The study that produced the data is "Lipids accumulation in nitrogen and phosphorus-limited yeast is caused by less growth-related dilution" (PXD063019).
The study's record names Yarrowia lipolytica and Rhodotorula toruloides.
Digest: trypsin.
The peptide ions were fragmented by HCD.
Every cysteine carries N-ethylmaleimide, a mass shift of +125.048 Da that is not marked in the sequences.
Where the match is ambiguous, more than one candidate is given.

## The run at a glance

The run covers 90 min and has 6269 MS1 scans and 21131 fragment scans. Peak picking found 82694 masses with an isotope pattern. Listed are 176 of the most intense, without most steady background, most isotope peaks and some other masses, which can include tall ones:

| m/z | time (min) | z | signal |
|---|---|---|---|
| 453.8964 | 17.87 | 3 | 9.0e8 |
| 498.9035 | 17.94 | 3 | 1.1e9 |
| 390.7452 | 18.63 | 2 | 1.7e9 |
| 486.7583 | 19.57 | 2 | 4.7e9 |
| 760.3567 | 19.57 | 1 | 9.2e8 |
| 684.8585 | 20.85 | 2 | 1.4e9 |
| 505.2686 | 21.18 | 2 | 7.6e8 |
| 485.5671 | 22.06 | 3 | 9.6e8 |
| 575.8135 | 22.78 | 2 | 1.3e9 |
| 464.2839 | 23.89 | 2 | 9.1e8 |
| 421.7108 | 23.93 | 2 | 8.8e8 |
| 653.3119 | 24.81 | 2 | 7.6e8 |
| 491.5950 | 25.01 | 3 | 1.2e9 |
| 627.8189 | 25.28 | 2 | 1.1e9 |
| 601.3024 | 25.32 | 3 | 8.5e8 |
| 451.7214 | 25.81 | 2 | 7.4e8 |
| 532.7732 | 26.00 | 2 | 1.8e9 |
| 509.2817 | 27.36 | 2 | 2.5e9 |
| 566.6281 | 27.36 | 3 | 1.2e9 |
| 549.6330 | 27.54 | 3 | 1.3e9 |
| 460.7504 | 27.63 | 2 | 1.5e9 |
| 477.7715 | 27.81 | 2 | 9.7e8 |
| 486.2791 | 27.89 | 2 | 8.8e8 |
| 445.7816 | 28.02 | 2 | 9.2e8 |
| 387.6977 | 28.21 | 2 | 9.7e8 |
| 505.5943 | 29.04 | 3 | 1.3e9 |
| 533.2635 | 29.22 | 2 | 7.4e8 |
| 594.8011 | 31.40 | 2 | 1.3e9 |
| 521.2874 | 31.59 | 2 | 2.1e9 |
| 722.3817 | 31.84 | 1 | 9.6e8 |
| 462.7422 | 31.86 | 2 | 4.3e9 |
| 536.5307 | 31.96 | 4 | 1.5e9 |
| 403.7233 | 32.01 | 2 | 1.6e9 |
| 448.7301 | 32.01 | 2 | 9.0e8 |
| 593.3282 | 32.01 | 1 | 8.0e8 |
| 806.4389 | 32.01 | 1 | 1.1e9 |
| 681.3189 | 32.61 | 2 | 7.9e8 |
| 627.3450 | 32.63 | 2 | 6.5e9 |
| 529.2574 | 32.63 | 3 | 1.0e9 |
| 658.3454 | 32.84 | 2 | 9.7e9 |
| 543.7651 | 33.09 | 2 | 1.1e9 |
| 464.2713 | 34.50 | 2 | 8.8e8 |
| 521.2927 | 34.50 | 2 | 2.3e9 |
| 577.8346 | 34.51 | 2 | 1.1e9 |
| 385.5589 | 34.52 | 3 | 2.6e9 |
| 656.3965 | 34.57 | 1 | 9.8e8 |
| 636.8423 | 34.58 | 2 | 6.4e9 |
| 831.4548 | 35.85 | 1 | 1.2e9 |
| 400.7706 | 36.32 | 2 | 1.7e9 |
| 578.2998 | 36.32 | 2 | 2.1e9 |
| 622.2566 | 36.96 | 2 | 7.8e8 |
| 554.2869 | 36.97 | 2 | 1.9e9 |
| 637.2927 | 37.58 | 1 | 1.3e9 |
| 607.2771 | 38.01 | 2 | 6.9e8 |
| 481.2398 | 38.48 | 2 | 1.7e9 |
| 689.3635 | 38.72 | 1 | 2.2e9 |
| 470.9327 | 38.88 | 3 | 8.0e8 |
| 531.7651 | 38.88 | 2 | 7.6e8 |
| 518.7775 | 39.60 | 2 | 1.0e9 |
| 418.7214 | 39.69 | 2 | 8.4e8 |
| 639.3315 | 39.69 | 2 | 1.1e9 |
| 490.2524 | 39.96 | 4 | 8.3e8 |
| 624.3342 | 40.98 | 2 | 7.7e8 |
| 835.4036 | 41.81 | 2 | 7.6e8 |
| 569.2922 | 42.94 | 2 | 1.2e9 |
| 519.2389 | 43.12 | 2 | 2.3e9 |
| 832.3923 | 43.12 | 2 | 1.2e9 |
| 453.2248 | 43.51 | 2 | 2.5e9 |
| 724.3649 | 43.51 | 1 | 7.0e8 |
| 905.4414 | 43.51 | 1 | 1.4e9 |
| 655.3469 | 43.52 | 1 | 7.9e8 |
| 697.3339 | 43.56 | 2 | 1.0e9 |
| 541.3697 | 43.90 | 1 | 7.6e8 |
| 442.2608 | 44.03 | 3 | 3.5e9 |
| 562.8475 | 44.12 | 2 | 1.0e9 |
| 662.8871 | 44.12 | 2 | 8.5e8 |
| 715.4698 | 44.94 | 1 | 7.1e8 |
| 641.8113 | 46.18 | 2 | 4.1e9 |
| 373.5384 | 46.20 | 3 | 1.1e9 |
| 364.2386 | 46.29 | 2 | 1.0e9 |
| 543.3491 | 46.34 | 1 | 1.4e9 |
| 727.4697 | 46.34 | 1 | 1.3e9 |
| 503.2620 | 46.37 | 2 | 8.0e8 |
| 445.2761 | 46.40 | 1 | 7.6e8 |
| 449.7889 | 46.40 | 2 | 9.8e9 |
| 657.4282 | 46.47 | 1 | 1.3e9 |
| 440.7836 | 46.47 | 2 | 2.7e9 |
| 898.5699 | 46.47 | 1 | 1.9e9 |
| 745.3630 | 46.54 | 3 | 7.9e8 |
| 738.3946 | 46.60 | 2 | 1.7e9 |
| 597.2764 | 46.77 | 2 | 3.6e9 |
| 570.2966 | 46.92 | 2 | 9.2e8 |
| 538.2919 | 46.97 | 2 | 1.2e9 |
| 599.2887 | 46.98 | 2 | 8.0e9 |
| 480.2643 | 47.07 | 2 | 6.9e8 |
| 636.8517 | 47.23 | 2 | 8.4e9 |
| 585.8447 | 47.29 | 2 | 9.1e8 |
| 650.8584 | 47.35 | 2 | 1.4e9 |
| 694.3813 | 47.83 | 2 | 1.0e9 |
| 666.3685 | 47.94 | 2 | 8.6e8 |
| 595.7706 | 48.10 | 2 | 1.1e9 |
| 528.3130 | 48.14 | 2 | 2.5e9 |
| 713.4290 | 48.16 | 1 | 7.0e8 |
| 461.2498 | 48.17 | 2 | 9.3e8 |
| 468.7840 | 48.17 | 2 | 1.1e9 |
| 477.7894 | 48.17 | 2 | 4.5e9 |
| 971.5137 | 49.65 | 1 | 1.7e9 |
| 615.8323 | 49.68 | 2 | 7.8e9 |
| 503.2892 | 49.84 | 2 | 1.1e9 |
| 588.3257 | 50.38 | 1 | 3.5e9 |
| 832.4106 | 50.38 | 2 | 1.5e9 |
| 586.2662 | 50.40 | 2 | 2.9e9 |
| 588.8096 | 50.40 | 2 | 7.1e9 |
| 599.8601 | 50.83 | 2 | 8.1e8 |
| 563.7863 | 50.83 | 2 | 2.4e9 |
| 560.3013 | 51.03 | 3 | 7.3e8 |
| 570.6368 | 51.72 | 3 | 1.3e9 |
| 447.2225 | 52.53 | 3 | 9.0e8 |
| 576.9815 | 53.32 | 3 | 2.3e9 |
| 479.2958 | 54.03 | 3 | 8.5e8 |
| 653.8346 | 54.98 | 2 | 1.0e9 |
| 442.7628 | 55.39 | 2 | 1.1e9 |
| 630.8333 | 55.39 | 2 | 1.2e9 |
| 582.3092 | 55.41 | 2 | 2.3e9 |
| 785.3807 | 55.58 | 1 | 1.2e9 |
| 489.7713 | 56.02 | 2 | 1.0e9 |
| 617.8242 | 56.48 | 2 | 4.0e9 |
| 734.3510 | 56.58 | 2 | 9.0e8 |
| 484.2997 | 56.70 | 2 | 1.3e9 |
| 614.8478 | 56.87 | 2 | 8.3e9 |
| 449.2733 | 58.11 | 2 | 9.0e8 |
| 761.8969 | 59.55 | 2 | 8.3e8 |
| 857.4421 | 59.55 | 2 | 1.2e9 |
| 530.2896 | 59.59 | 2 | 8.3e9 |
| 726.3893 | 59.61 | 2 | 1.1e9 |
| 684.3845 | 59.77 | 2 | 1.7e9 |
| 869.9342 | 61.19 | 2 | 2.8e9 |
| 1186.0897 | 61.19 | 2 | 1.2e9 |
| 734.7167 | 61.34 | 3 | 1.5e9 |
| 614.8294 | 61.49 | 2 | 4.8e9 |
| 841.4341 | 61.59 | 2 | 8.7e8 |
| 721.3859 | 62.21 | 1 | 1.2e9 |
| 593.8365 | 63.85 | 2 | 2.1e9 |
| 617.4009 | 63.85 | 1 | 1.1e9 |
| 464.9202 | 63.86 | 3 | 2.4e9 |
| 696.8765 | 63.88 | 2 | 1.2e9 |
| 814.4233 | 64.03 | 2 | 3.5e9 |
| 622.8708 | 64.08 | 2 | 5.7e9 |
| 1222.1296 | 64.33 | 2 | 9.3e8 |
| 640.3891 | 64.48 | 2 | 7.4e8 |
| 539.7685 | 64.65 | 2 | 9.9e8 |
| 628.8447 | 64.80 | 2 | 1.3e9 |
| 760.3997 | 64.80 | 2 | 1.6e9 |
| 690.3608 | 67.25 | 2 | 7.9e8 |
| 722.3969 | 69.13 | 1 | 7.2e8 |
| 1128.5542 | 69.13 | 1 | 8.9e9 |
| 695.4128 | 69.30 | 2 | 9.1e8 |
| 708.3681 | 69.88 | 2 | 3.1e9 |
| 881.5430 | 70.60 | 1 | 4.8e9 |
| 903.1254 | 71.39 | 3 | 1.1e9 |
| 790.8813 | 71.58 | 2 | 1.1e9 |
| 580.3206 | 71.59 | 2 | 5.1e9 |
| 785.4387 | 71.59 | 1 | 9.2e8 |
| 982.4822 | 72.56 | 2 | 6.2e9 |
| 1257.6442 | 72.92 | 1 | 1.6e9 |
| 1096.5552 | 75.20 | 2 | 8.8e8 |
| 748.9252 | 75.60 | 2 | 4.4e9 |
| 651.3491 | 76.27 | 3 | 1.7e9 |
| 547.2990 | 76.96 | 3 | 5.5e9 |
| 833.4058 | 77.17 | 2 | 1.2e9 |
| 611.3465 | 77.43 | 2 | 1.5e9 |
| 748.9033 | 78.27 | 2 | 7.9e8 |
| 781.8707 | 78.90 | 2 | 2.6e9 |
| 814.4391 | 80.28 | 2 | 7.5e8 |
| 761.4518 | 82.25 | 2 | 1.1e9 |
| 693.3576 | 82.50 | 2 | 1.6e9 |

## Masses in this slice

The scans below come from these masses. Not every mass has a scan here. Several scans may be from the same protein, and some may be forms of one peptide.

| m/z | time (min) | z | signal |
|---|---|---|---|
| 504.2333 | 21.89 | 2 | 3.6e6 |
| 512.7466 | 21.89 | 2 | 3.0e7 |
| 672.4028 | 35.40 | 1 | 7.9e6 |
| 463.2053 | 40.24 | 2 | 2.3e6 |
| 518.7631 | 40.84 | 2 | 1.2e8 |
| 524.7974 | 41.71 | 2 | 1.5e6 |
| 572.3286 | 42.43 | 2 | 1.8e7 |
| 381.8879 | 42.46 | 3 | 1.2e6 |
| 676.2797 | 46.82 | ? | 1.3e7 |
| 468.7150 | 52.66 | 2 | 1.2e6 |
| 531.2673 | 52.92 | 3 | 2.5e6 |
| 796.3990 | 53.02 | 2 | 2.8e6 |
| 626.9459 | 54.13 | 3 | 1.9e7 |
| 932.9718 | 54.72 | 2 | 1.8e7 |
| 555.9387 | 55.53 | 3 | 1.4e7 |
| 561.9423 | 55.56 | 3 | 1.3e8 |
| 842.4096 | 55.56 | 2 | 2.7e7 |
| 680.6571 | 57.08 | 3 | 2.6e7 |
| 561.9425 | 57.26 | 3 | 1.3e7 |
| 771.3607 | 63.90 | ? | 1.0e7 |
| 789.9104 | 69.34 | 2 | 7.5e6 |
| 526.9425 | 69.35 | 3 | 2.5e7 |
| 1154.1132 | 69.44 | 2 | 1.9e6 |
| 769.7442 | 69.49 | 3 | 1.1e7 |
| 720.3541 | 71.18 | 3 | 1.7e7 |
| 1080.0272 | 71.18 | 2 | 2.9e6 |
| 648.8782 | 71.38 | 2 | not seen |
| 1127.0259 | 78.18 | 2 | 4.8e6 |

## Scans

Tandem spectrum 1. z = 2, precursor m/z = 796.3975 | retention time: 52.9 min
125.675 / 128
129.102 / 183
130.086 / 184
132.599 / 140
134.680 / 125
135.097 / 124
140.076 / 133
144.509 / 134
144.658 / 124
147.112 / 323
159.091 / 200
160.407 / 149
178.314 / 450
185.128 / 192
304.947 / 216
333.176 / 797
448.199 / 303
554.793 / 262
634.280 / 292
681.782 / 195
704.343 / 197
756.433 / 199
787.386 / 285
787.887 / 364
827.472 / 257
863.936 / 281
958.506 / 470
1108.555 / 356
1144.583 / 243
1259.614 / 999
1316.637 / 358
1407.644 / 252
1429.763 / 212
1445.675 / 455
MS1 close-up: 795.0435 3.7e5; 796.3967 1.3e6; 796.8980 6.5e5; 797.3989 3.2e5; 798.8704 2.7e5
Likeliest peptide: RTTGIVQAMWDGEK
Confidence in the match: 0.99
Ion assignments: y1 = 147.112, y3 = 333.176, y4 = 448.199, y5 = 634.280, b7 = 756.433, b8 = 827.472, b9 = 958.506, b10 = 1144.583, b11 = 1259.614, b12 = 1316.637, b13 = 1445.675, y1-H2O = 129.102, y1-NH3 = 130.086, p-H2O(2+) = 787.386, p-NH3(2+) = 787.887, imm W = 159.091

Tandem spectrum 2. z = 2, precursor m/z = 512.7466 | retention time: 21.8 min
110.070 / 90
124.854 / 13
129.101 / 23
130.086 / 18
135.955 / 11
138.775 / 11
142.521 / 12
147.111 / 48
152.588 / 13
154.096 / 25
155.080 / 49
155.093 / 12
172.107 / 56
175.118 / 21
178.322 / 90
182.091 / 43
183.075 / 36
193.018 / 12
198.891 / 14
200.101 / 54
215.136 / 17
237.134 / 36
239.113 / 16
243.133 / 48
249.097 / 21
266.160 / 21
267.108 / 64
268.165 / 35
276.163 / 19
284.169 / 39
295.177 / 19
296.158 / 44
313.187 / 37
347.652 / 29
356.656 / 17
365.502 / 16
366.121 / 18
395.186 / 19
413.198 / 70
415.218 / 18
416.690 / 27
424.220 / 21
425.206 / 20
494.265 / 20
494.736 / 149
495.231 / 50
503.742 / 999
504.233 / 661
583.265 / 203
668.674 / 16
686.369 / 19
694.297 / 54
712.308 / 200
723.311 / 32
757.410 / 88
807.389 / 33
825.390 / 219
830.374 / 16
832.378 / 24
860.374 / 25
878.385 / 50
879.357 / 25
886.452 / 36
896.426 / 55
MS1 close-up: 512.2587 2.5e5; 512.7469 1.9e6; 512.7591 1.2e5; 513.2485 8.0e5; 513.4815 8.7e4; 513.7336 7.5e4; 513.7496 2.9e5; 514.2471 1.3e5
Likeliest peptide: QALEACHK
Confidence in the match: 0.99
Ion assignments: y1 = 147.111, y2 = 284.169, y4 = 583.265, y5 = 712.308, y5(2+) = 356.656, y6 = 825.390, y6(2+) = 413.198, y7 = 896.426, b2 = 200.101, b3 = 313.187, b7 = 878.385, y1-H2O = 129.101, y1-NH3 = 130.086, y2-H2O = 266.160, y5-H2O = 694.297, y5-H2O(2+) = 347.652, b2-H2O = 182.091, b2-NH3 = 183.075, b3-H2O = 295.177, b3-NH3 = 296.158, b4-H2O = 424.220, b4-NH3 = 425.206, b6-H2O = 723.311, b7-H2O = 860.374, a2 = 172.107, p-H2O(2+) = 503.742, p-NH3(2+) = 504.233, LE-CO internal = 215.136, LE internal = 243.133, CH internal = 366.121, imm H = 110.070

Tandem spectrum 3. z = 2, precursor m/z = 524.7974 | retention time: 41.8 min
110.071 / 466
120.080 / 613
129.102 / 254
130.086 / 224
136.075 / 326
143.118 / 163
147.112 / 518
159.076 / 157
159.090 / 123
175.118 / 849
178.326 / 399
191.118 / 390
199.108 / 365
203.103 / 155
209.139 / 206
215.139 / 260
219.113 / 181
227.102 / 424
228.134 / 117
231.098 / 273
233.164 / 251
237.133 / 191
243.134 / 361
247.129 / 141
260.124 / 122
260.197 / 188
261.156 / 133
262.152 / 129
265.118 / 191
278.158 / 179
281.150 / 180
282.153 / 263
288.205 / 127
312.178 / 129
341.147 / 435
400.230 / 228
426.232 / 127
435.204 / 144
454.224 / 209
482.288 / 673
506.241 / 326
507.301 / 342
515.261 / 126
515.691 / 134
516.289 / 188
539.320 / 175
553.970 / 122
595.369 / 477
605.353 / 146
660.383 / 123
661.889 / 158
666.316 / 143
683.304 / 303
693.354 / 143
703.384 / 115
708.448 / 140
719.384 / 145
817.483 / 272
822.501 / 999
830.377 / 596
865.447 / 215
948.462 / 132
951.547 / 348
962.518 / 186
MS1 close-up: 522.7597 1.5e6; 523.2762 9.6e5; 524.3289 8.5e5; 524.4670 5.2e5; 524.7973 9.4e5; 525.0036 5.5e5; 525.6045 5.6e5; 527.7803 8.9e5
Likeliest peptide: PENLLGLHR
Confidence in the match: 0.99
Ion assignments: y1 = 175.118, y2 = 312.178, y4 = 482.288, y5 = 595.369, y6 = 708.448, y7 = 822.501, y8 = 951.547, b2 = 227.102, b3 = 341.147, b4 = 454.224, a2 = 199.108, a4 = 426.232, p-NH3(2+) = 516.289, imm H = 110.071

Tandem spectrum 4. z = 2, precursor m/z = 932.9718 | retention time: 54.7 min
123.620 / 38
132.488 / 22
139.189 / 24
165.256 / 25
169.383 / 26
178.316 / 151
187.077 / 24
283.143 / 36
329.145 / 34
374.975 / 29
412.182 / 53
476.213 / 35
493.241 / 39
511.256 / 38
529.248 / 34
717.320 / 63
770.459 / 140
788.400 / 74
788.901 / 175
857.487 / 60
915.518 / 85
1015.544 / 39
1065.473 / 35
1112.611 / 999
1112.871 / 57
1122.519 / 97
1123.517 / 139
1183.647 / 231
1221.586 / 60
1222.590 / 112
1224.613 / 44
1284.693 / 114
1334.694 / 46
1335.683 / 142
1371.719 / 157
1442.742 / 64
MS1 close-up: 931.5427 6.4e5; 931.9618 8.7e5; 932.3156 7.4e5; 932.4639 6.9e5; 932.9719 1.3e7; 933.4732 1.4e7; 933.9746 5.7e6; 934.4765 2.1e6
Likeliest peptide: STSFASTAPSASPGLQLSR
Confidence in the match: 0.90
Ion assignments: y7 = 770.459, y8 = 857.487, y10 = 1015.544, y11 = 1112.611, y12 = 1183.647, y13 = 1284.693, y14 = 1371.719, y15 = 1442.742, b5-H2O = 476.213

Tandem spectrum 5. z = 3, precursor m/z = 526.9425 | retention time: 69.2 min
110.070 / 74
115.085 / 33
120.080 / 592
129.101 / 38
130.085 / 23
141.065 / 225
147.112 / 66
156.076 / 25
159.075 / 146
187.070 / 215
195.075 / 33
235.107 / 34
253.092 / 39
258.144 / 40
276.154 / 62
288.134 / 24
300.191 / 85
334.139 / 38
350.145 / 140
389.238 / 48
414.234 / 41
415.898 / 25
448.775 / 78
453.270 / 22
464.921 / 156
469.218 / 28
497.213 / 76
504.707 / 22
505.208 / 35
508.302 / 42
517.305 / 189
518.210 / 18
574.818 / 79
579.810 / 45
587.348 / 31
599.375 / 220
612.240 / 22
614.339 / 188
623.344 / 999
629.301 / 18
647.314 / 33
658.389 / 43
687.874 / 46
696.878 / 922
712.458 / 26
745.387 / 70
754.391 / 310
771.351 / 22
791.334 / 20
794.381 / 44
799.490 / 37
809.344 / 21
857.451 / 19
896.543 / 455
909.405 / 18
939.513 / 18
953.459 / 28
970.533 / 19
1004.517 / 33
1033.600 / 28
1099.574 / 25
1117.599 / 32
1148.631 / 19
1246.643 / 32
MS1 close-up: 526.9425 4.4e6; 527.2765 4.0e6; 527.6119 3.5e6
Likeliest peptide: ADFPDHPSIPLLEK
Confidence in the match: 0.99
Ion assignments: y1 = 147.112, y2 = 276.154, y3 = 389.238, y5 = 599.375, y5(2+) = 300.191, y6 = 712.458, y7 = 799.490, y8 = 896.543, y8(2+) = 448.775, y9 = 1033.600, y9(2+) = 517.305, y10 = 1148.631, y10(2+) = 574.818, y11(2+) = 623.344, y11(3+) = 415.898, y12(2+) = 696.878, y12(3+) = 464.921, y13(2+) = 754.391, b2 = 187.070, b3 = 334.139, y1-H2O = 129.101, y1-NH3 = 130.085, y2-H2O = 258.144, y9-H2O(2+) = 508.302, y11-H2O(2+) = 614.339, y12-H2O(2+) = 687.874, y13-H2O(2+) = 745.387, a2 = 159.075, DH internal = 253.092, PDH internal = 350.145, PLLE internal = 453.270, FPDH internal = 497.213, PDHPSI internal = 647.314, imm H = 110.070, imm F = 120.080

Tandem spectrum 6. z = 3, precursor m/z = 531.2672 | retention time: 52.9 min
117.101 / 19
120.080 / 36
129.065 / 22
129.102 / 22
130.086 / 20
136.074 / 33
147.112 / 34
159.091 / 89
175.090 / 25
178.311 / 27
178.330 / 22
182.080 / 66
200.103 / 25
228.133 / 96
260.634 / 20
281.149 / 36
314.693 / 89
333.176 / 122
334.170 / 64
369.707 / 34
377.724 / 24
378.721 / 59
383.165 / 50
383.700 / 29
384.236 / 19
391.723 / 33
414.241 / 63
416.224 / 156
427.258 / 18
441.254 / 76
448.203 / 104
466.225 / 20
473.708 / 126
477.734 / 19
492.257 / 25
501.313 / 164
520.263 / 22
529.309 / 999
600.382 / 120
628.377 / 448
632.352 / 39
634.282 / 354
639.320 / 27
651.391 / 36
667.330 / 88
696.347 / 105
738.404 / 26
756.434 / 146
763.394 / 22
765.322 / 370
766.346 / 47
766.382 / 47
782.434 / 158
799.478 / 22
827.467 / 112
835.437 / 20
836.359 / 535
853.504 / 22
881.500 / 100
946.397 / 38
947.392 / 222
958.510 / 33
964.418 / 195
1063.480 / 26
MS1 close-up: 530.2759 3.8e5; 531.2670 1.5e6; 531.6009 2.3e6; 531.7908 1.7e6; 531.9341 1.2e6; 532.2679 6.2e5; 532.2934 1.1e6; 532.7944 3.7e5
The same neutral mass as scan 1, at another charge and at about the same time. The peaks in common include that scan's b7, b8, b9, y1, y3, y4 and y5.
Likeliest peptide: RTTGIVQAMWDGEK
Confidence in the match: 0.99
Ion assignments: y1 = 147.112, y3 = 333.176, y4 = 448.203, y5 = 634.282, y6 = 765.322, y6(2+) = 383.165, y7 = 836.359, y8 = 964.418, y9 = 1063.480, b4 = 416.224, b5 = 529.309, b6 = 628.377, b6(2+) = 314.693, b7 = 756.434, b7(2+) = 378.721, b8 = 827.467, b8(2+) = 414.241, b9 = 958.510, y1-H2O = 129.102, y1-NH3 = 130.086, y8-NH3 = 947.392, y8-H2O(2+) = 473.708, b4-NH3(2+) = 200.103, a5 = 501.313, a6 = 600.382, a8 = 799.478, VQ internal = 228.133, imm W = 159.091
Probably mixed in: RHPEFVMGFVAM[Oxidation]R (3+, m/z 531.60): y4 = 492.257, b4 = 520.263, b5 = 667.330, y6 = 696.347

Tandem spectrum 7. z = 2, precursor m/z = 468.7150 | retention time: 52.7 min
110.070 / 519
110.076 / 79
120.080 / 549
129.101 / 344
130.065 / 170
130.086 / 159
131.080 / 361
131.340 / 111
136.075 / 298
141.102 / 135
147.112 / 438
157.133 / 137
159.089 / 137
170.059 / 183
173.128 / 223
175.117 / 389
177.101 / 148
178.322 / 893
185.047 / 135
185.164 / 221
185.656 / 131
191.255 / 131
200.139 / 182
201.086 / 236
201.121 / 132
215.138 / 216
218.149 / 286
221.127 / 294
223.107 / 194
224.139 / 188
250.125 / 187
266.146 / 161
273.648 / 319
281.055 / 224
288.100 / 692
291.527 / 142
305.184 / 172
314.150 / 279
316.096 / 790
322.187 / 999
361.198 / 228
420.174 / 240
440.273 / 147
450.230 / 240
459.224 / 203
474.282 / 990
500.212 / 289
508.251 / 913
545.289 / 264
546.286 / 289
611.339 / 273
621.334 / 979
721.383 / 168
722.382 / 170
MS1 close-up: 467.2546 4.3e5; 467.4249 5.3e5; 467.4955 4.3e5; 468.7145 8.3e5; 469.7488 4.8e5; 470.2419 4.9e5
Likeliest peptide: SCIADFR
Confidence in the match: 0.95
Ion assignments: y1 = 175.117, y2 = 322.187, y4 = 508.251, y5 = 621.334, b2 = 316.096, b4 = 500.212, a2 = 288.100, imm F = 120.080

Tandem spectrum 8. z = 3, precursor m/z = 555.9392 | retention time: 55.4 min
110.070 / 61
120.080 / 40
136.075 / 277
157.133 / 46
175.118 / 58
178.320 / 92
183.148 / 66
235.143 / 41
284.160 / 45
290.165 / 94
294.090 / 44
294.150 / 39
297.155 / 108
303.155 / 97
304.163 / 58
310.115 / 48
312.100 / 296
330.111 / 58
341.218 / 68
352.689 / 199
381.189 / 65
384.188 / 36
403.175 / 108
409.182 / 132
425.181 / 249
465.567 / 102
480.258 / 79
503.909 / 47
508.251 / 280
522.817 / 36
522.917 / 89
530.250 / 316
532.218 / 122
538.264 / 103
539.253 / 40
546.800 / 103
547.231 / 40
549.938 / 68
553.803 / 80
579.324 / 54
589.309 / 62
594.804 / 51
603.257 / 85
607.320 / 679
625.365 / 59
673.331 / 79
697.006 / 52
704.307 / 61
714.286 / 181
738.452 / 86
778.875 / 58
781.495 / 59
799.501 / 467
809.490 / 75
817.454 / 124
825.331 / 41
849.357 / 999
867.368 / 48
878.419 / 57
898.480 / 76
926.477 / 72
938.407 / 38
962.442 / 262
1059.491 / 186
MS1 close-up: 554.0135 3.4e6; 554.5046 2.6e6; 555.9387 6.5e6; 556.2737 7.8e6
Likeliest peptide: VGDHVVPLYT[Dehydrated]AECR
Confidence in the match: 0.65
Ion assignments: y1 = 175.118, y2 = 403.175, y3 = 532.218, y4 = 603.257, y6 = 849.357, y6(2+) = 425.181, y7 = 962.442, y8 = 1059.491, y8(2+) = 530.250, y11(3+) = 465.567, y12(3+) = 503.909, y13(3+) = 522.917, b4 = 409.182, b5 = 508.251, b6 = 607.320, b6(2+) = 304.163, b7(2+) = 352.689, b8 = 817.454, b6-H2O = 589.309, a4 = 381.189, a5 = 480.258, a6 = 579.324, p-H2O(3+) = 549.938, GDH internal = 310.115, imm H = 110.070, imm Y = 136.075

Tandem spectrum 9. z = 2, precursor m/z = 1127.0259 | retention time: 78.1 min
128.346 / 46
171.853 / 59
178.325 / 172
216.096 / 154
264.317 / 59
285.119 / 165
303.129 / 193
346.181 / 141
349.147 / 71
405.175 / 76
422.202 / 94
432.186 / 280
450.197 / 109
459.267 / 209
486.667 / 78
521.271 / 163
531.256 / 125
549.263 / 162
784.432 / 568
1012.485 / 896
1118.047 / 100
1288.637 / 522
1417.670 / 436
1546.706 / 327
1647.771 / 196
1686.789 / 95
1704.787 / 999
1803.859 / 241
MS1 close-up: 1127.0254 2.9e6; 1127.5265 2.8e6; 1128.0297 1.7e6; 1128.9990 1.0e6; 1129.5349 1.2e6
Likeliest peptide: TNSFVGTEEYICPEVINGR
Confidence in the match: 0.99
Ion assignments: y3 = 346.181, y4 = 459.267, y7 = 784.432, y8 = 1012.485, y10 = 1288.637, y11 = 1417.670, y12 = 1546.706, y13 = 1647.771, y14 = 1704.787, y15 = 1803.859, b2 = 216.096, b3 = 303.129, b4 = 450.197, b5 = 549.263, y14-H2O = 1686.789, b3-H2O = 285.119, b4-H2O = 432.186, b5-H2O = 531.256, a4 = 422.202, a5 = 521.271, NSF internal = 349.147

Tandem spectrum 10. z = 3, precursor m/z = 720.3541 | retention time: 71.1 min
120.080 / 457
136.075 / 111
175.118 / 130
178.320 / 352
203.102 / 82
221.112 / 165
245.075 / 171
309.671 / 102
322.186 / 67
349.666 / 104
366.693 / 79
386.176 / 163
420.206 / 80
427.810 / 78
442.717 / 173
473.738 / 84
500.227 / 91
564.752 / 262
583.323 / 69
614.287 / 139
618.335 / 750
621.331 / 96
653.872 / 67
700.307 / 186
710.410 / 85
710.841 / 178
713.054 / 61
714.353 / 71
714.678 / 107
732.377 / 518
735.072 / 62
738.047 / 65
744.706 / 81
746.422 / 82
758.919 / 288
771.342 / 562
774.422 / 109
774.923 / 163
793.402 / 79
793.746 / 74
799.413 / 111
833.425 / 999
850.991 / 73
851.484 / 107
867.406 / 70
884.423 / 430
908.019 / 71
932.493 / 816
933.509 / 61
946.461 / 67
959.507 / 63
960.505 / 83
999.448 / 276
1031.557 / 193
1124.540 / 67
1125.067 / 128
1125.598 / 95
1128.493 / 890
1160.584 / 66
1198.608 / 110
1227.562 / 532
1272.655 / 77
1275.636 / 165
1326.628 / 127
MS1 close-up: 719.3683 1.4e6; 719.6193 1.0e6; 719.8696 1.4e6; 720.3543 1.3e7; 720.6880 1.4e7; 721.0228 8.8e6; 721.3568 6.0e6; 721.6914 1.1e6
Likeliest peptide: HYGVENAIDEVVTNPAQFR
Confidence in the match: 0.99
Ion assignments: y1 = 175.118, y2 = 322.186, y5 = 618.335, y5(2+) = 309.671, y6 = 732.377, y6(2+) = 366.693, y7 = 833.425, y8 = 932.493, y9 = 1031.557, y11 = 1275.636, b6 = 700.307, b7 = 771.342, b7(2+) = 386.176, b8 = 884.423, b8(2+) = 442.717, b9 = 999.448, b9(2+) = 500.227, b10 = 1128.493, b10(2+) = 564.752, b11 = 1227.562, b11(2+) = 614.287, b12 = 1326.628, b13(2+) = 714.353, b8-NH3 = 867.406, p-NH3(3+) = 714.678, DE internal = 245.075, imm F = 120.080, imm Y = 136.075

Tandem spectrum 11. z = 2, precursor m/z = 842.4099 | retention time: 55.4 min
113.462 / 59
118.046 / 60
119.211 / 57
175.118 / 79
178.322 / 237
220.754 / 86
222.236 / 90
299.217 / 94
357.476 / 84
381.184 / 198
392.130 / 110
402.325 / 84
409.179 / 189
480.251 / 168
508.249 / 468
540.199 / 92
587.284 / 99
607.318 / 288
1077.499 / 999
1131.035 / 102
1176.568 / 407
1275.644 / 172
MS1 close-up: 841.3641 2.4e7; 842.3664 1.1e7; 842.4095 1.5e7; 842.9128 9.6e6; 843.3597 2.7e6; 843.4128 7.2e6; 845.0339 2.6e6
Likeliest peptide: VGDHVVPLYTAECR
Confidence in the match: 0.90
Ion assignments: y1 = 175.118, y8 = 1077.499, y9 = 1176.568, y10 = 1275.644, b4 = 409.179, b5 = 508.249, b6 = 607.318, a4 = 381.184, a5 = 480.251

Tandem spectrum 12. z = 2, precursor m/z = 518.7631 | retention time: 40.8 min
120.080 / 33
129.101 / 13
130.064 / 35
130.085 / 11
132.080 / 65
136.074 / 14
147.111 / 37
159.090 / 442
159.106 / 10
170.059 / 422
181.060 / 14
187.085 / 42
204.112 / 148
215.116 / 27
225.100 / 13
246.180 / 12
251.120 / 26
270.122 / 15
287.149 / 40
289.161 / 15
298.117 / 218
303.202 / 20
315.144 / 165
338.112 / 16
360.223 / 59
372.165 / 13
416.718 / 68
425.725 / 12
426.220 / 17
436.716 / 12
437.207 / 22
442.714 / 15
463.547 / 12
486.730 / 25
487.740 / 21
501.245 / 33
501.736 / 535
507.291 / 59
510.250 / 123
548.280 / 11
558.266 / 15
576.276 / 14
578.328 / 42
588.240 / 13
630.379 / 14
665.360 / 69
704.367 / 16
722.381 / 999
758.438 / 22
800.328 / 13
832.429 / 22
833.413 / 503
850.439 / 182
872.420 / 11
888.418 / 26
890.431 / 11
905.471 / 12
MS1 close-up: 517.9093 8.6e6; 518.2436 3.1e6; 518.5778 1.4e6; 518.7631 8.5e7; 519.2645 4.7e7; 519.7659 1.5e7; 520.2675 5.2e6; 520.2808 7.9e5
Likeliest peptide: WQGSAFGGVK
Confidence in the match: 0.99
Ion assignments: y1 = 147.111, y2 = 246.180, y3 = 303.202, y4 = 360.223, y5 = 507.291, y6 = 578.328, y7 = 665.360, y8 = 722.381, y9 = 850.439, y9(2+) = 425.725, b2 = 315.144, b3 = 372.165, y1-H2O = 129.101, y1-NH3 = 130.085, y8-H2O = 704.367, y9-H2O = 832.429, y9-NH3 = 833.413, y9-H2O(2+) = 416.718, b2-NH3 = 298.117, a2 = 287.149, p-NH3(2+) = 510.250, imm F = 120.080, imm W = 159.090

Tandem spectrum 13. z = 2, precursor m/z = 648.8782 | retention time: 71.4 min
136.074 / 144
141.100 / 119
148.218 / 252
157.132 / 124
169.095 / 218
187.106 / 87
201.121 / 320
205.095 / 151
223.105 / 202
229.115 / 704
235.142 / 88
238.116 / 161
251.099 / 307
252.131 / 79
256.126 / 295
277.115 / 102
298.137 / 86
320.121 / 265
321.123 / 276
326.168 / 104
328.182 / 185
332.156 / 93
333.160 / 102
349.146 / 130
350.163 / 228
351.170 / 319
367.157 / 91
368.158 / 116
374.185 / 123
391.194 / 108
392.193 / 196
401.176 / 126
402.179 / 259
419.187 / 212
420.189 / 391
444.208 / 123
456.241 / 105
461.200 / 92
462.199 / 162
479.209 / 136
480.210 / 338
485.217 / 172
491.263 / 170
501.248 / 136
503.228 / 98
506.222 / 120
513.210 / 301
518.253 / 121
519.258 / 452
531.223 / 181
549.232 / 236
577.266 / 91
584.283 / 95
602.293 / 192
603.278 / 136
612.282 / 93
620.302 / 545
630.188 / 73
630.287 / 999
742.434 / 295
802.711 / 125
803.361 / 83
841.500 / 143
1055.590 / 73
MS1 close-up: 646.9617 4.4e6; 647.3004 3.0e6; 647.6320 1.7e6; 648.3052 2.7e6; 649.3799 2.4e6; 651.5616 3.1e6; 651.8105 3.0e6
Likeliest peptide: no peptide assigned

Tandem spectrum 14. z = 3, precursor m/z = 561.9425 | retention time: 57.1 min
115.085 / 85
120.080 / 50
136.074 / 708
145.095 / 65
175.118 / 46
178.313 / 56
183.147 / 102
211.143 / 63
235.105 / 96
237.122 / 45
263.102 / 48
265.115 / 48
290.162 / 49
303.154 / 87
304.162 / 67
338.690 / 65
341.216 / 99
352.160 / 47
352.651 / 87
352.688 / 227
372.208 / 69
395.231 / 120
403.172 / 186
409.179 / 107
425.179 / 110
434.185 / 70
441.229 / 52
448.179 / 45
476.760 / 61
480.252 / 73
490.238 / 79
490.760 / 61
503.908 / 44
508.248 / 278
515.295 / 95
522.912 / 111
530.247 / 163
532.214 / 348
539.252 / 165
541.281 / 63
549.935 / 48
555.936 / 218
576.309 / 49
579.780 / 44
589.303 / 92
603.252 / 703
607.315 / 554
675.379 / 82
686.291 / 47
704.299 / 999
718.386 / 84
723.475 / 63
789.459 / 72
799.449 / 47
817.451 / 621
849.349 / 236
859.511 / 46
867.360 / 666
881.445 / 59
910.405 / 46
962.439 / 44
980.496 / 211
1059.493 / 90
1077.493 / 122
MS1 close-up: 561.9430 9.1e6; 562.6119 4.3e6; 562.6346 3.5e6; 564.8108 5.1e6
Same neutral mass as scan 11, in a different charge state, but 2 min later. Recurring here: scan 11's b4, b5, b6, y1 and y8.
Likeliest peptide: VGDHVVPLYTAECR
Confidence in the match: 0.99
Ion assignments: y1 = 175.118, y2 = 403.172, y3 = 532.214, y4 = 603.252, y5 = 704.299, y5(2+) = 352.651, y6 = 867.360, y6(2+) = 434.185, y8 = 1077.493, y8(2+) = 539.252, b4 = 409.179, b5 = 508.248, b6 = 607.315, b6(2+) = 304.162, b7(2+) = 352.688, b8 = 817.451, b9(2+) = 490.760, b10(2+) = 541.281, y5-H2O = 686.291, y6-H2O = 849.349, y6-H2O(2+) = 425.179, y7-H2O = 962.439, y8-H2O = 1059.493, y8-H2O(2+) = 530.247, y9-H2O(2+) = 579.780, b5-H2O = 490.238, b6-H2O = 589.303, a5 = 480.252, a8 = 789.459, p-H2O(3+) = 555.936, PL-CO internal = 183.147, PL internal = 211.143, YT-CO internal = 237.122, YT internal = 265.115, DHV internal = 352.160, imm Y = 136.074

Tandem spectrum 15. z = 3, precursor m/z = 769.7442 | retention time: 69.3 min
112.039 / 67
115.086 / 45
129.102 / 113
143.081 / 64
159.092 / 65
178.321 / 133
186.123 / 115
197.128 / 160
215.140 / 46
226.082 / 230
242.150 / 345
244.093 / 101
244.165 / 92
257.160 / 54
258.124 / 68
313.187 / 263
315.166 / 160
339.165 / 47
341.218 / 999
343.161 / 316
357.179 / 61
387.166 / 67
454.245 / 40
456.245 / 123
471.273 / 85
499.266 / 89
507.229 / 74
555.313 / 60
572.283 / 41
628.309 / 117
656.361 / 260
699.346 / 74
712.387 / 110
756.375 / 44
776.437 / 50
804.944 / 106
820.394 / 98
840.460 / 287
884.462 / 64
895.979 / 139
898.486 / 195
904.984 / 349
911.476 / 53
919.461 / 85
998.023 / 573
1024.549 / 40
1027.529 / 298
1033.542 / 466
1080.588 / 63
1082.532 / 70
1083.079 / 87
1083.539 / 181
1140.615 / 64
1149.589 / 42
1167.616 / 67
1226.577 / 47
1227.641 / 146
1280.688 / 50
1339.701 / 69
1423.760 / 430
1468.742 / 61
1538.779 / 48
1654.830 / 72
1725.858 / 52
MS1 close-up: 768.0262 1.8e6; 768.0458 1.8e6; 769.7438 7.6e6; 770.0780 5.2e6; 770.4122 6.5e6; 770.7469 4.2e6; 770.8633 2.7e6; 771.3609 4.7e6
Likeliest peptide: AAVAWEAGKPVSIEEITVDPPK
Confidence in the match: 0.99
Ion assignments: y2 = 244.165, y3 = 341.218, y4 = 456.245, y5 = 555.313, y6 = 656.361, y8 = 898.486, y9 = 1027.529, y10 = 1140.615, y11 = 1227.641, y13 = 1423.760, y13(2+) = 712.387, y14(2+) = 776.437, y15(2+) = 804.944, y16(2+) = 840.460, y17(2+) = 904.984, y18(2+) = 998.023, y19(2+) = 1033.542, y20(2+) = 1083.079, b2 = 143.081, b3 = 242.150, b4 = 313.187, b5 = 499.266, b6 = 628.309, b7 = 699.346, b9 = 884.462, b11 = 1080.588, b12 = 1167.616, b13 = 1280.688, b15 = 1538.779, y1-H2O = 129.102, y17-H2O(2+) = 895.979, a2 = 115.086, a5 = 471.273, GK internal = 186.123, PV internal = 197.128, IT internal = 215.140, AGK internal = 257.160, AW internal = 258.124, AWE internal = 387.166, imm W = 159.092

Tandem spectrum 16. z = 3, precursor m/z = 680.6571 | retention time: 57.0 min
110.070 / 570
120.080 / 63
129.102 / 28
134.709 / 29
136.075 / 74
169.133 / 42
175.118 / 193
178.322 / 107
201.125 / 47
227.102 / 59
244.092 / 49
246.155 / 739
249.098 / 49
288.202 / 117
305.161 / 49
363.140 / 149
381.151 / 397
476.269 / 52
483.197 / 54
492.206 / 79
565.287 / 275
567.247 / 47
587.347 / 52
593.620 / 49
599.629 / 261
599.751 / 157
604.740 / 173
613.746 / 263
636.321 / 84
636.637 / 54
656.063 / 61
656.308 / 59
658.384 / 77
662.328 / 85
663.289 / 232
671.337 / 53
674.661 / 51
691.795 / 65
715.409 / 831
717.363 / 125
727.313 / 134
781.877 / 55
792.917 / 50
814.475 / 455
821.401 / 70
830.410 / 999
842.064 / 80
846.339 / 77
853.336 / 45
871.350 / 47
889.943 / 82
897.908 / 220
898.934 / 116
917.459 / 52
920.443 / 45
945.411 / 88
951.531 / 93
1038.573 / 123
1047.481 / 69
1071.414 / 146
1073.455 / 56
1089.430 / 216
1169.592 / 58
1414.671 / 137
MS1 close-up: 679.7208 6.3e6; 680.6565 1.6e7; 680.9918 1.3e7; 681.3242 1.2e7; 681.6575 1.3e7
Likeliest peptide: DQHPEYTMSHVGAILDAR
Confidence in the match: 0.99
Ion assignments: y1 = 175.118, y2 = 246.155, y5 = 587.347, y6 = 658.384, y7 = 715.409, y8 = 814.475, y9 = 951.531, y9(2+) = 476.269, y10 = 1038.573, y11 = 1169.592, y13(2+) = 717.363, y14(2+) = 781.877, y15(2+) = 830.410, y16(2+) = 898.934, y16(3+) = 599.629, b2 = 244.092, b3 = 381.151, b7 = 871.350, b9 = 1089.430, b10(2+) = 613.746, b11(2+) = 663.289, b12(2+) = 691.795, b13(2+) = 727.313, b16(2+) = 897.908, y15-H2O(2+) = 821.401, y16-H2O(2+) = 889.943, b3-H2O = 363.140, b7-H2O = 853.336, b9-H2O = 1071.414, b10-H2O(2+) = 604.740, p-H2O(3+) = 674.661, PE internal = 227.102, imm H = 110.070, imm Y = 136.075

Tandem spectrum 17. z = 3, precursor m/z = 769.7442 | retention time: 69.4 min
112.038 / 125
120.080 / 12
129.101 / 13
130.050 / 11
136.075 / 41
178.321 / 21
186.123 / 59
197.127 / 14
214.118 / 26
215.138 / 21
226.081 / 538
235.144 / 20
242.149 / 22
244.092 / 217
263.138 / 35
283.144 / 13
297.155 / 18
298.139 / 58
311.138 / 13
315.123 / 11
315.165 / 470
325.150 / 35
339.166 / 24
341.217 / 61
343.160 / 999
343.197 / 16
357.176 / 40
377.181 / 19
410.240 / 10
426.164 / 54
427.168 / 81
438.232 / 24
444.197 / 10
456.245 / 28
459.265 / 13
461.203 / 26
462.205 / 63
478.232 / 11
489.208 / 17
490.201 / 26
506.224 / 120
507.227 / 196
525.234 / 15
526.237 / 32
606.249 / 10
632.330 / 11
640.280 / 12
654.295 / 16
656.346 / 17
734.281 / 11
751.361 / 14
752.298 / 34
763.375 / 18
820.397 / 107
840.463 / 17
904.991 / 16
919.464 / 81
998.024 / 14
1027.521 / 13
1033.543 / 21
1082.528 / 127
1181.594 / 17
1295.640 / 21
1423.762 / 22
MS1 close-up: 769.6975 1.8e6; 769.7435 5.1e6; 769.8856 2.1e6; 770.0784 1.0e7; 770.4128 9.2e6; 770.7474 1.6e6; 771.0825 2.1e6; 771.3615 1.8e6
Same precursor as scan 15 and at about the same time. Shared peaks include that scan's y3, y4, y9, y13, y16(2+), y17(2+), y18(2+) and y19(2+).
Likeliest peptide: AAVAWEAGKPVSIEEITVDPPK
Confidence in the match: 0.90
Ion assignments: y3 = 341.217, y4 = 456.245, y9 = 1027.521, y13 = 1423.762, y16(2+) = 840.463, y17(2+) = 904.991, y18(2+) = 998.024, y19(2+) = 1033.543, b3 = 242.149, y1-H2O = 129.101, y4-H2O = 438.232

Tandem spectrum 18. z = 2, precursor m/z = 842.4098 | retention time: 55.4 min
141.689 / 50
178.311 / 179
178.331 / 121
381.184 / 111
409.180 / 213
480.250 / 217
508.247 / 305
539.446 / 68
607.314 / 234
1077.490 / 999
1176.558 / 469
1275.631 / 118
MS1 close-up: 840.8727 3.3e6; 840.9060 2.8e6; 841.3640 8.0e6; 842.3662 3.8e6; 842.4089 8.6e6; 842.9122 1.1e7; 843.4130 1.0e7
The same precursor as scan 11 and at about the same time. Shared peaks include that scan's b4, b5, b6, y8, y9 and y10.
Likeliest peptide: VGDHVVPLYTAECR
Confidence in the match: 0.60
Ion assignments: y8 = 1077.490, y9 = 1176.558, y10 = 1275.631, b4 = 409.180, b5 = 508.247, b6 = 607.314, a4 = 381.184, a5 = 480.250

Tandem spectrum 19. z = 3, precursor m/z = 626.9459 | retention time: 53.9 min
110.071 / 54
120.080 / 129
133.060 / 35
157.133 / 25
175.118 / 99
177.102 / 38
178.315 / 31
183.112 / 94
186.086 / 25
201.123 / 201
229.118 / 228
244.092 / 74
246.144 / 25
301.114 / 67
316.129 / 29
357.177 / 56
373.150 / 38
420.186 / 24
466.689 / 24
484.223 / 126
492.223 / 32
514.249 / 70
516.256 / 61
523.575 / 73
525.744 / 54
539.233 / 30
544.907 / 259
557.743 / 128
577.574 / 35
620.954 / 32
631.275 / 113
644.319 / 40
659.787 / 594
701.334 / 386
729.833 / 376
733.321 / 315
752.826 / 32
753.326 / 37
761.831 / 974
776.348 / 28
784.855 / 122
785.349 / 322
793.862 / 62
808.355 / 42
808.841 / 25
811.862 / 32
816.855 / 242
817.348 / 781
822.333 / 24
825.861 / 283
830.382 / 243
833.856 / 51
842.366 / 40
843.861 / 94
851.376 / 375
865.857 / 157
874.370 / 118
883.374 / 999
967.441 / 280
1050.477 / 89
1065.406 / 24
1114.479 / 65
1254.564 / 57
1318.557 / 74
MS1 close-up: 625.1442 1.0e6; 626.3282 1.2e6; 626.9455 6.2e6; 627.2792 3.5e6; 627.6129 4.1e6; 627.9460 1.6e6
Likeliest peptide: IDQGFGFM[Oxidation]HEGQCIR
Confidence in the match: 0.99
Ion assignments: y1 = 175.118, y3 = 516.256, y4 = 644.319, y5 = 701.334, y6 = 830.382, y7 = 967.441, y7(2+) = 484.223, y8 = 1114.479, y8(2+) = 557.743, y9(2+) = 631.275, y10 = 1318.557, y10(2+) = 659.787, y11(2+) = 733.321, y12(2+) = 761.831, y13(2+) = 825.861, y14(2+) = 883.374, b2 = 229.118, b3 = 357.177, y8-CH4SO = 1050.477, y8-CH4SO(2+) = 525.744, y10-CH4SO = 1254.564, y12-CH4SO(2+) = 729.833, y12-H2O(2+) = 752.826, y12-NH3(2+) = 753.326, y13-CH4SO(2+) = 793.862, y13-H2O(2+) = 816.855, y13-NH3(2+) = 817.348, y14-CH4SO(2+) = 851.376, y14-H2O(2+) = 874.370, b14-H2O(2+) = 843.861, a2 = 201.123, QG internal = 186.086, DQ internal = 244.092, DQG internal = 301.114, imm H = 110.071, imm F = 120.080

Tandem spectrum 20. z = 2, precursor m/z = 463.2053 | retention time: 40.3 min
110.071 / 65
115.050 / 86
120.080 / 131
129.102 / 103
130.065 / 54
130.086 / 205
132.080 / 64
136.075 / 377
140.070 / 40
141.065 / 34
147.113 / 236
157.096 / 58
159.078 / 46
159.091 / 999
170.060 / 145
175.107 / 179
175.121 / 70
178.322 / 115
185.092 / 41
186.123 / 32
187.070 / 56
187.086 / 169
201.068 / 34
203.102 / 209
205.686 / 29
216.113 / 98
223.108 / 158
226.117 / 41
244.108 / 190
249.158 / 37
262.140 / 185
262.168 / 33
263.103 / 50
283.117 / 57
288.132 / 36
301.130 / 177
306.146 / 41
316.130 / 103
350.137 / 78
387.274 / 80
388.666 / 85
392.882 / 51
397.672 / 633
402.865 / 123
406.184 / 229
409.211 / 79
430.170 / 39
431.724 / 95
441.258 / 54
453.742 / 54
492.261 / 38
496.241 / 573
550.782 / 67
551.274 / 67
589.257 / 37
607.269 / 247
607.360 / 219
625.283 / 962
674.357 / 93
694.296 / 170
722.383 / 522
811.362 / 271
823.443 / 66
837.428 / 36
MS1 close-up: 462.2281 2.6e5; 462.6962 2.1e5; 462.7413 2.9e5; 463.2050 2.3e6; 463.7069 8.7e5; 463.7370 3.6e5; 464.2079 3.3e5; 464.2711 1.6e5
Likeliest peptide: GGWESFDK
Confidence in the match: 0.99
Ion assignments: y1 = 147.113, y2 = 262.140, y3 = 409.211, y4 = 496.241, y5 = 625.283, y6 = 811.362, y6(2+) = 406.184, b2 = 115.050, b3 = 301.130, b4 = 430.170, y1-H2O = 129.102, y1-NH3 = 130.086, y5-H2O = 607.269, y6-NH3(2+) = 397.672, b3-H2O = 283.117, GW-CO internal = 216.113, GW internal = 244.108, FD internal = 263.103, WE-CO internal = 288.132, WE internal = 316.130, SFD internal = 350.137, imm F = 120.080, imm W = 159.091

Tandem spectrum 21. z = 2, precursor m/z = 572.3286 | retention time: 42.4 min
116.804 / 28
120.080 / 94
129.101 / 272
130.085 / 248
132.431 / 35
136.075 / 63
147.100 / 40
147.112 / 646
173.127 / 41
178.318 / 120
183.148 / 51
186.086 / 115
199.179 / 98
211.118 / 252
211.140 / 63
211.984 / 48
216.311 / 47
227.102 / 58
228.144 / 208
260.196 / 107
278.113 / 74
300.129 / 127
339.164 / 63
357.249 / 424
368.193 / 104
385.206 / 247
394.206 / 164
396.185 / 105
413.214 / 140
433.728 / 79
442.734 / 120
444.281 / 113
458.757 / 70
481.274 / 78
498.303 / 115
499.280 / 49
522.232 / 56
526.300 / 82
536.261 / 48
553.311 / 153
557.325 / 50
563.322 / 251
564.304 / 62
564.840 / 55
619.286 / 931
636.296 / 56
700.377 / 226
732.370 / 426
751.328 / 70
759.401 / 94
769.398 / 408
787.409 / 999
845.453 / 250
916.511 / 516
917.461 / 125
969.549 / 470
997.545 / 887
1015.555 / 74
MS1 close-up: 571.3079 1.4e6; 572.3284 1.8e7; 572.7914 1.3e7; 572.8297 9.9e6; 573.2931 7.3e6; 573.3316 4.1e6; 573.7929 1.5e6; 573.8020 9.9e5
Likeliest peptide: ARPEVFSPLK
Confidence in the match: 0.99
Ion assignments: y1 = 147.112, y2 = 260.196, y3 = 357.249, y4 = 444.281, y8 = 916.511, y8(2+) = 458.757, b2 = 228.144, b5 = 553.311, b6 = 700.377, b7 = 787.409, b7(2+) = 394.206, b8(2+) = 442.734, b9 = 997.545, b9(2+) = 499.280, y1-H2O = 129.101, y1-NH3 = 130.085, b2-NH3 = 211.118, b7-H2O = 769.398, b7-H2O(2+) = 385.206, b8-H2O(2+) = 433.728, a9 = 969.549, p-H2O(2+) = 563.322, PE internal = 227.102, imm F = 120.080

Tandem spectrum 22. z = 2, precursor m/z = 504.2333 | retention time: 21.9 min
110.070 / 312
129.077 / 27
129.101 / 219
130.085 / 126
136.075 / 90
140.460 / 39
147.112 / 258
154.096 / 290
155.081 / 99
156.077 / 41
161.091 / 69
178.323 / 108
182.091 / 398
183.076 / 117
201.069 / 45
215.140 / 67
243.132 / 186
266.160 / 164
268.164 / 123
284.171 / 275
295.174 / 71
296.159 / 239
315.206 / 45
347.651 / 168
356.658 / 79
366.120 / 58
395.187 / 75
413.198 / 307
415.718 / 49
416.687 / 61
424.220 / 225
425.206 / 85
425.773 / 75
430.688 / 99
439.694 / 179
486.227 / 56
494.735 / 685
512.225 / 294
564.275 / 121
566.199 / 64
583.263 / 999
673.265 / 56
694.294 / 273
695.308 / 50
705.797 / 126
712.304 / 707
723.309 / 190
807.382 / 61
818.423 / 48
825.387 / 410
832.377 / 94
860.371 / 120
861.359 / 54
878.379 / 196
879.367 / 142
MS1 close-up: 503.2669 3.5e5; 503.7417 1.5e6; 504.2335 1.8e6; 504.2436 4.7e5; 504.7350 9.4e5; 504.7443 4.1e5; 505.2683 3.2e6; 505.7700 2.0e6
Against scan 2, the neutral mass is about 17.03 Da lighter. Recurring here: that scan's y1, y2, y4, y5, y5(2+), y6 and y6(2+). Shifted by that mass: scan 2's b2 to 183.076, b3 to 296.159, b7 to 861.359.
Likeliest peptide: [Gln->pyro-Glu]-QALEACHK
Confidence in the match: 0.99
Ion assignments: y1 = 147.112, y2 = 284.171, y3 = 512.225, y4 = 583.263, y5 = 712.304, y5(2+) = 356.658, y6 = 825.387, y6(2+) = 413.198, b2 = 183.076, b3 = 296.159, b4 = 425.206, b7 = 861.359, y1-H2O = 129.101, y1-NH3 = 130.085, y2-H2O = 266.160, y5-H2O = 694.294, y5-H2O(2+) = 347.651, y6-H2O = 807.382, a2 = 155.081, a3 = 268.164, LE-CO internal = 215.140, LE internal = 243.132, CH internal = 366.120, EACH internal = 566.199, imm H = 110.070

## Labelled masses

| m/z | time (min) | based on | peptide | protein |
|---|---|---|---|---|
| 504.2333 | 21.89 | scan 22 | [Gln->pyro-Glu]-QALEACHK | S-(hydroxymethyl)glutathione dehydrogenase (A0A061B927) |
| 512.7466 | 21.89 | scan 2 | QALEACHK | S-(hydroxymethyl)glutathione dehydrogenase (A0A061B927) |
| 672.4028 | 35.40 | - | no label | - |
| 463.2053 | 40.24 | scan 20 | GGWESFDK | Phosphatase PHOSPHO-type (A0A2T0AEN9) |
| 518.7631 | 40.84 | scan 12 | WQGSAFGGVK | S-(hydroxymethyl)glutathione dehydrogenase (A0A061B927) |
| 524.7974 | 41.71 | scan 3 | PENLLGLHR | RHTO0S13e03070g1_1 (A0A061BAE0) |
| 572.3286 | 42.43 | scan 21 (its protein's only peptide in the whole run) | ARPEVFSPLK | Dipeptidyl-peptidase V (A0A2T0AI30) (rests on one peptide) |
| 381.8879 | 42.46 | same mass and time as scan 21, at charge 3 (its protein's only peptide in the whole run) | ARPEVFSPLK | Dipeptidyl-peptidase V (A0A2T0AI30) (rests on one peptide) |
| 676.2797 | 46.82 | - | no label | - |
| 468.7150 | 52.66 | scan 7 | SCIADFR | non-specific serine/threonine protein kinase (A0A0K3CNI5) |
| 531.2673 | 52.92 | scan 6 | RTTGIVQAMWDGEK | 5-demethoxyubiquinone hydroxylase, mitochondrial (A0A0K3CIW6) |
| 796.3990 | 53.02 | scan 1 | RTTGIVQAMWDGEK | 5-demethoxyubiquinone hydroxylase, mitochondrial (A0A0K3CIW6) |
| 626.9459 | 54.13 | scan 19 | IDQGFGFM[Oxidation]HEGQCIR | S-(hydroxymethyl)glutathione dehydrogenase (A0A061B927) |
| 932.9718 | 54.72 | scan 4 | STSFASTAPSASPGLQLSR | non-specific serine/threonine protein kinase (A0A0K3CNI5) |
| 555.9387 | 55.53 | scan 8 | VGDHVVPLYT[Dehydrated]AECR (uncertain) | S-(hydroxymethyl)glutathione dehydrogenase (A0A061B927), if the peptide is right |
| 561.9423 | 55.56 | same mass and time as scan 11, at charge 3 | VGDHVVPLYTAECR | S-(hydroxymethyl)glutathione dehydrogenase (A0A061B927) |
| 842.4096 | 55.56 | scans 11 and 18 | VGDHVVPLYTAECR | S-(hydroxymethyl)glutathione dehydrogenase (A0A061B927) |
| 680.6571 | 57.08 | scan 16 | DQHPEYTMSHVGAILDAR | RHTO0S13e03070g1_1 (A0A061BAE0) |
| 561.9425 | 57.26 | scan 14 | VGDHVVPLYTAECR | S-(hydroxymethyl)glutathione dehydrogenase (A0A061B927) |
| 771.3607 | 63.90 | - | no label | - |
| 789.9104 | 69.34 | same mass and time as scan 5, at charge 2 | ADFPDHPSIPLLEK | 5-demethoxyubiquinone hydroxylase, mitochondrial (A0A0K3CIW6) |
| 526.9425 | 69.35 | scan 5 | ADFPDHPSIPLLEK | 5-demethoxyubiquinone hydroxylase, mitochondrial (A0A0K3CIW6) |
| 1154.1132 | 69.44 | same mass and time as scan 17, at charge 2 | AAVAWEAGKPVSIEEITVDPPK | S-(hydroxymethyl)glutathione dehydrogenase (A0A061B927) |
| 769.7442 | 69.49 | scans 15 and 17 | AAVAWEAGKPVSIEEITVDPPK | S-(hydroxymethyl)glutathione dehydrogenase (A0A061B927) |
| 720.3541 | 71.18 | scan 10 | HYGVENAIDEVVTNPAQFR | Phosphatase PHOSPHO-type (A0A2T0AEN9) |
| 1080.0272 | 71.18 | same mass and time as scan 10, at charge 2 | HYGVENAIDEVVTNPAQFR | Phosphatase PHOSPHO-type (A0A2T0AEN9) |
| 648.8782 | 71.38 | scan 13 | no label | - |
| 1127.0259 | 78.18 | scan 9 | TNSFVGTEEYICPEVINGR | non-specific serine/threonine protein kinase (A0A0K3CNI5) |

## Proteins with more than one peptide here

- Scans 1, 5 and 6: 2 peptides of 5-demethoxyubiquinone hydroxylase, mitochondrial (FGENESH: predicted gene_8.303, A0A0K3CIW6). These scans cover residues 119-132 and 199-212 of its 260 residues.
- Scans 2, 11, 12, 14, 15, 17, 19 and 22: 5 peptides of S-(hydroxymethyl)glutathione dehydrogenase (RHTO0S_08e01442g, A0A061B927). These scans cover residues 13-34, 88-101, 282-289, 319-328 and 360-374 of its 381 residues. Scans 8 and 18 may belong here too.
- Scans 3 and 16: 2 peptides of RHTO0S13e03070g1_1 (RHTO0S_13e03070g, A0A061BAE0). These scans cover residues 295-321 of its 328 residues.
- Scans 4, 7 and 9: 3 peptides of non-specific serine/threonine protein kinase (FGENESH: predicted gene_12.273, A0A0K3CNI5). These scans cover residues 116-134 and 592-617 of its 811 residues.
- Scans 10 and 20: 2 peptides of Phosphatase PHOSPHO-type (AAT19DRAFT_13492, A0A2T0AEN9). These scans cover residues 116-134 and 176-183 of its 250 residues.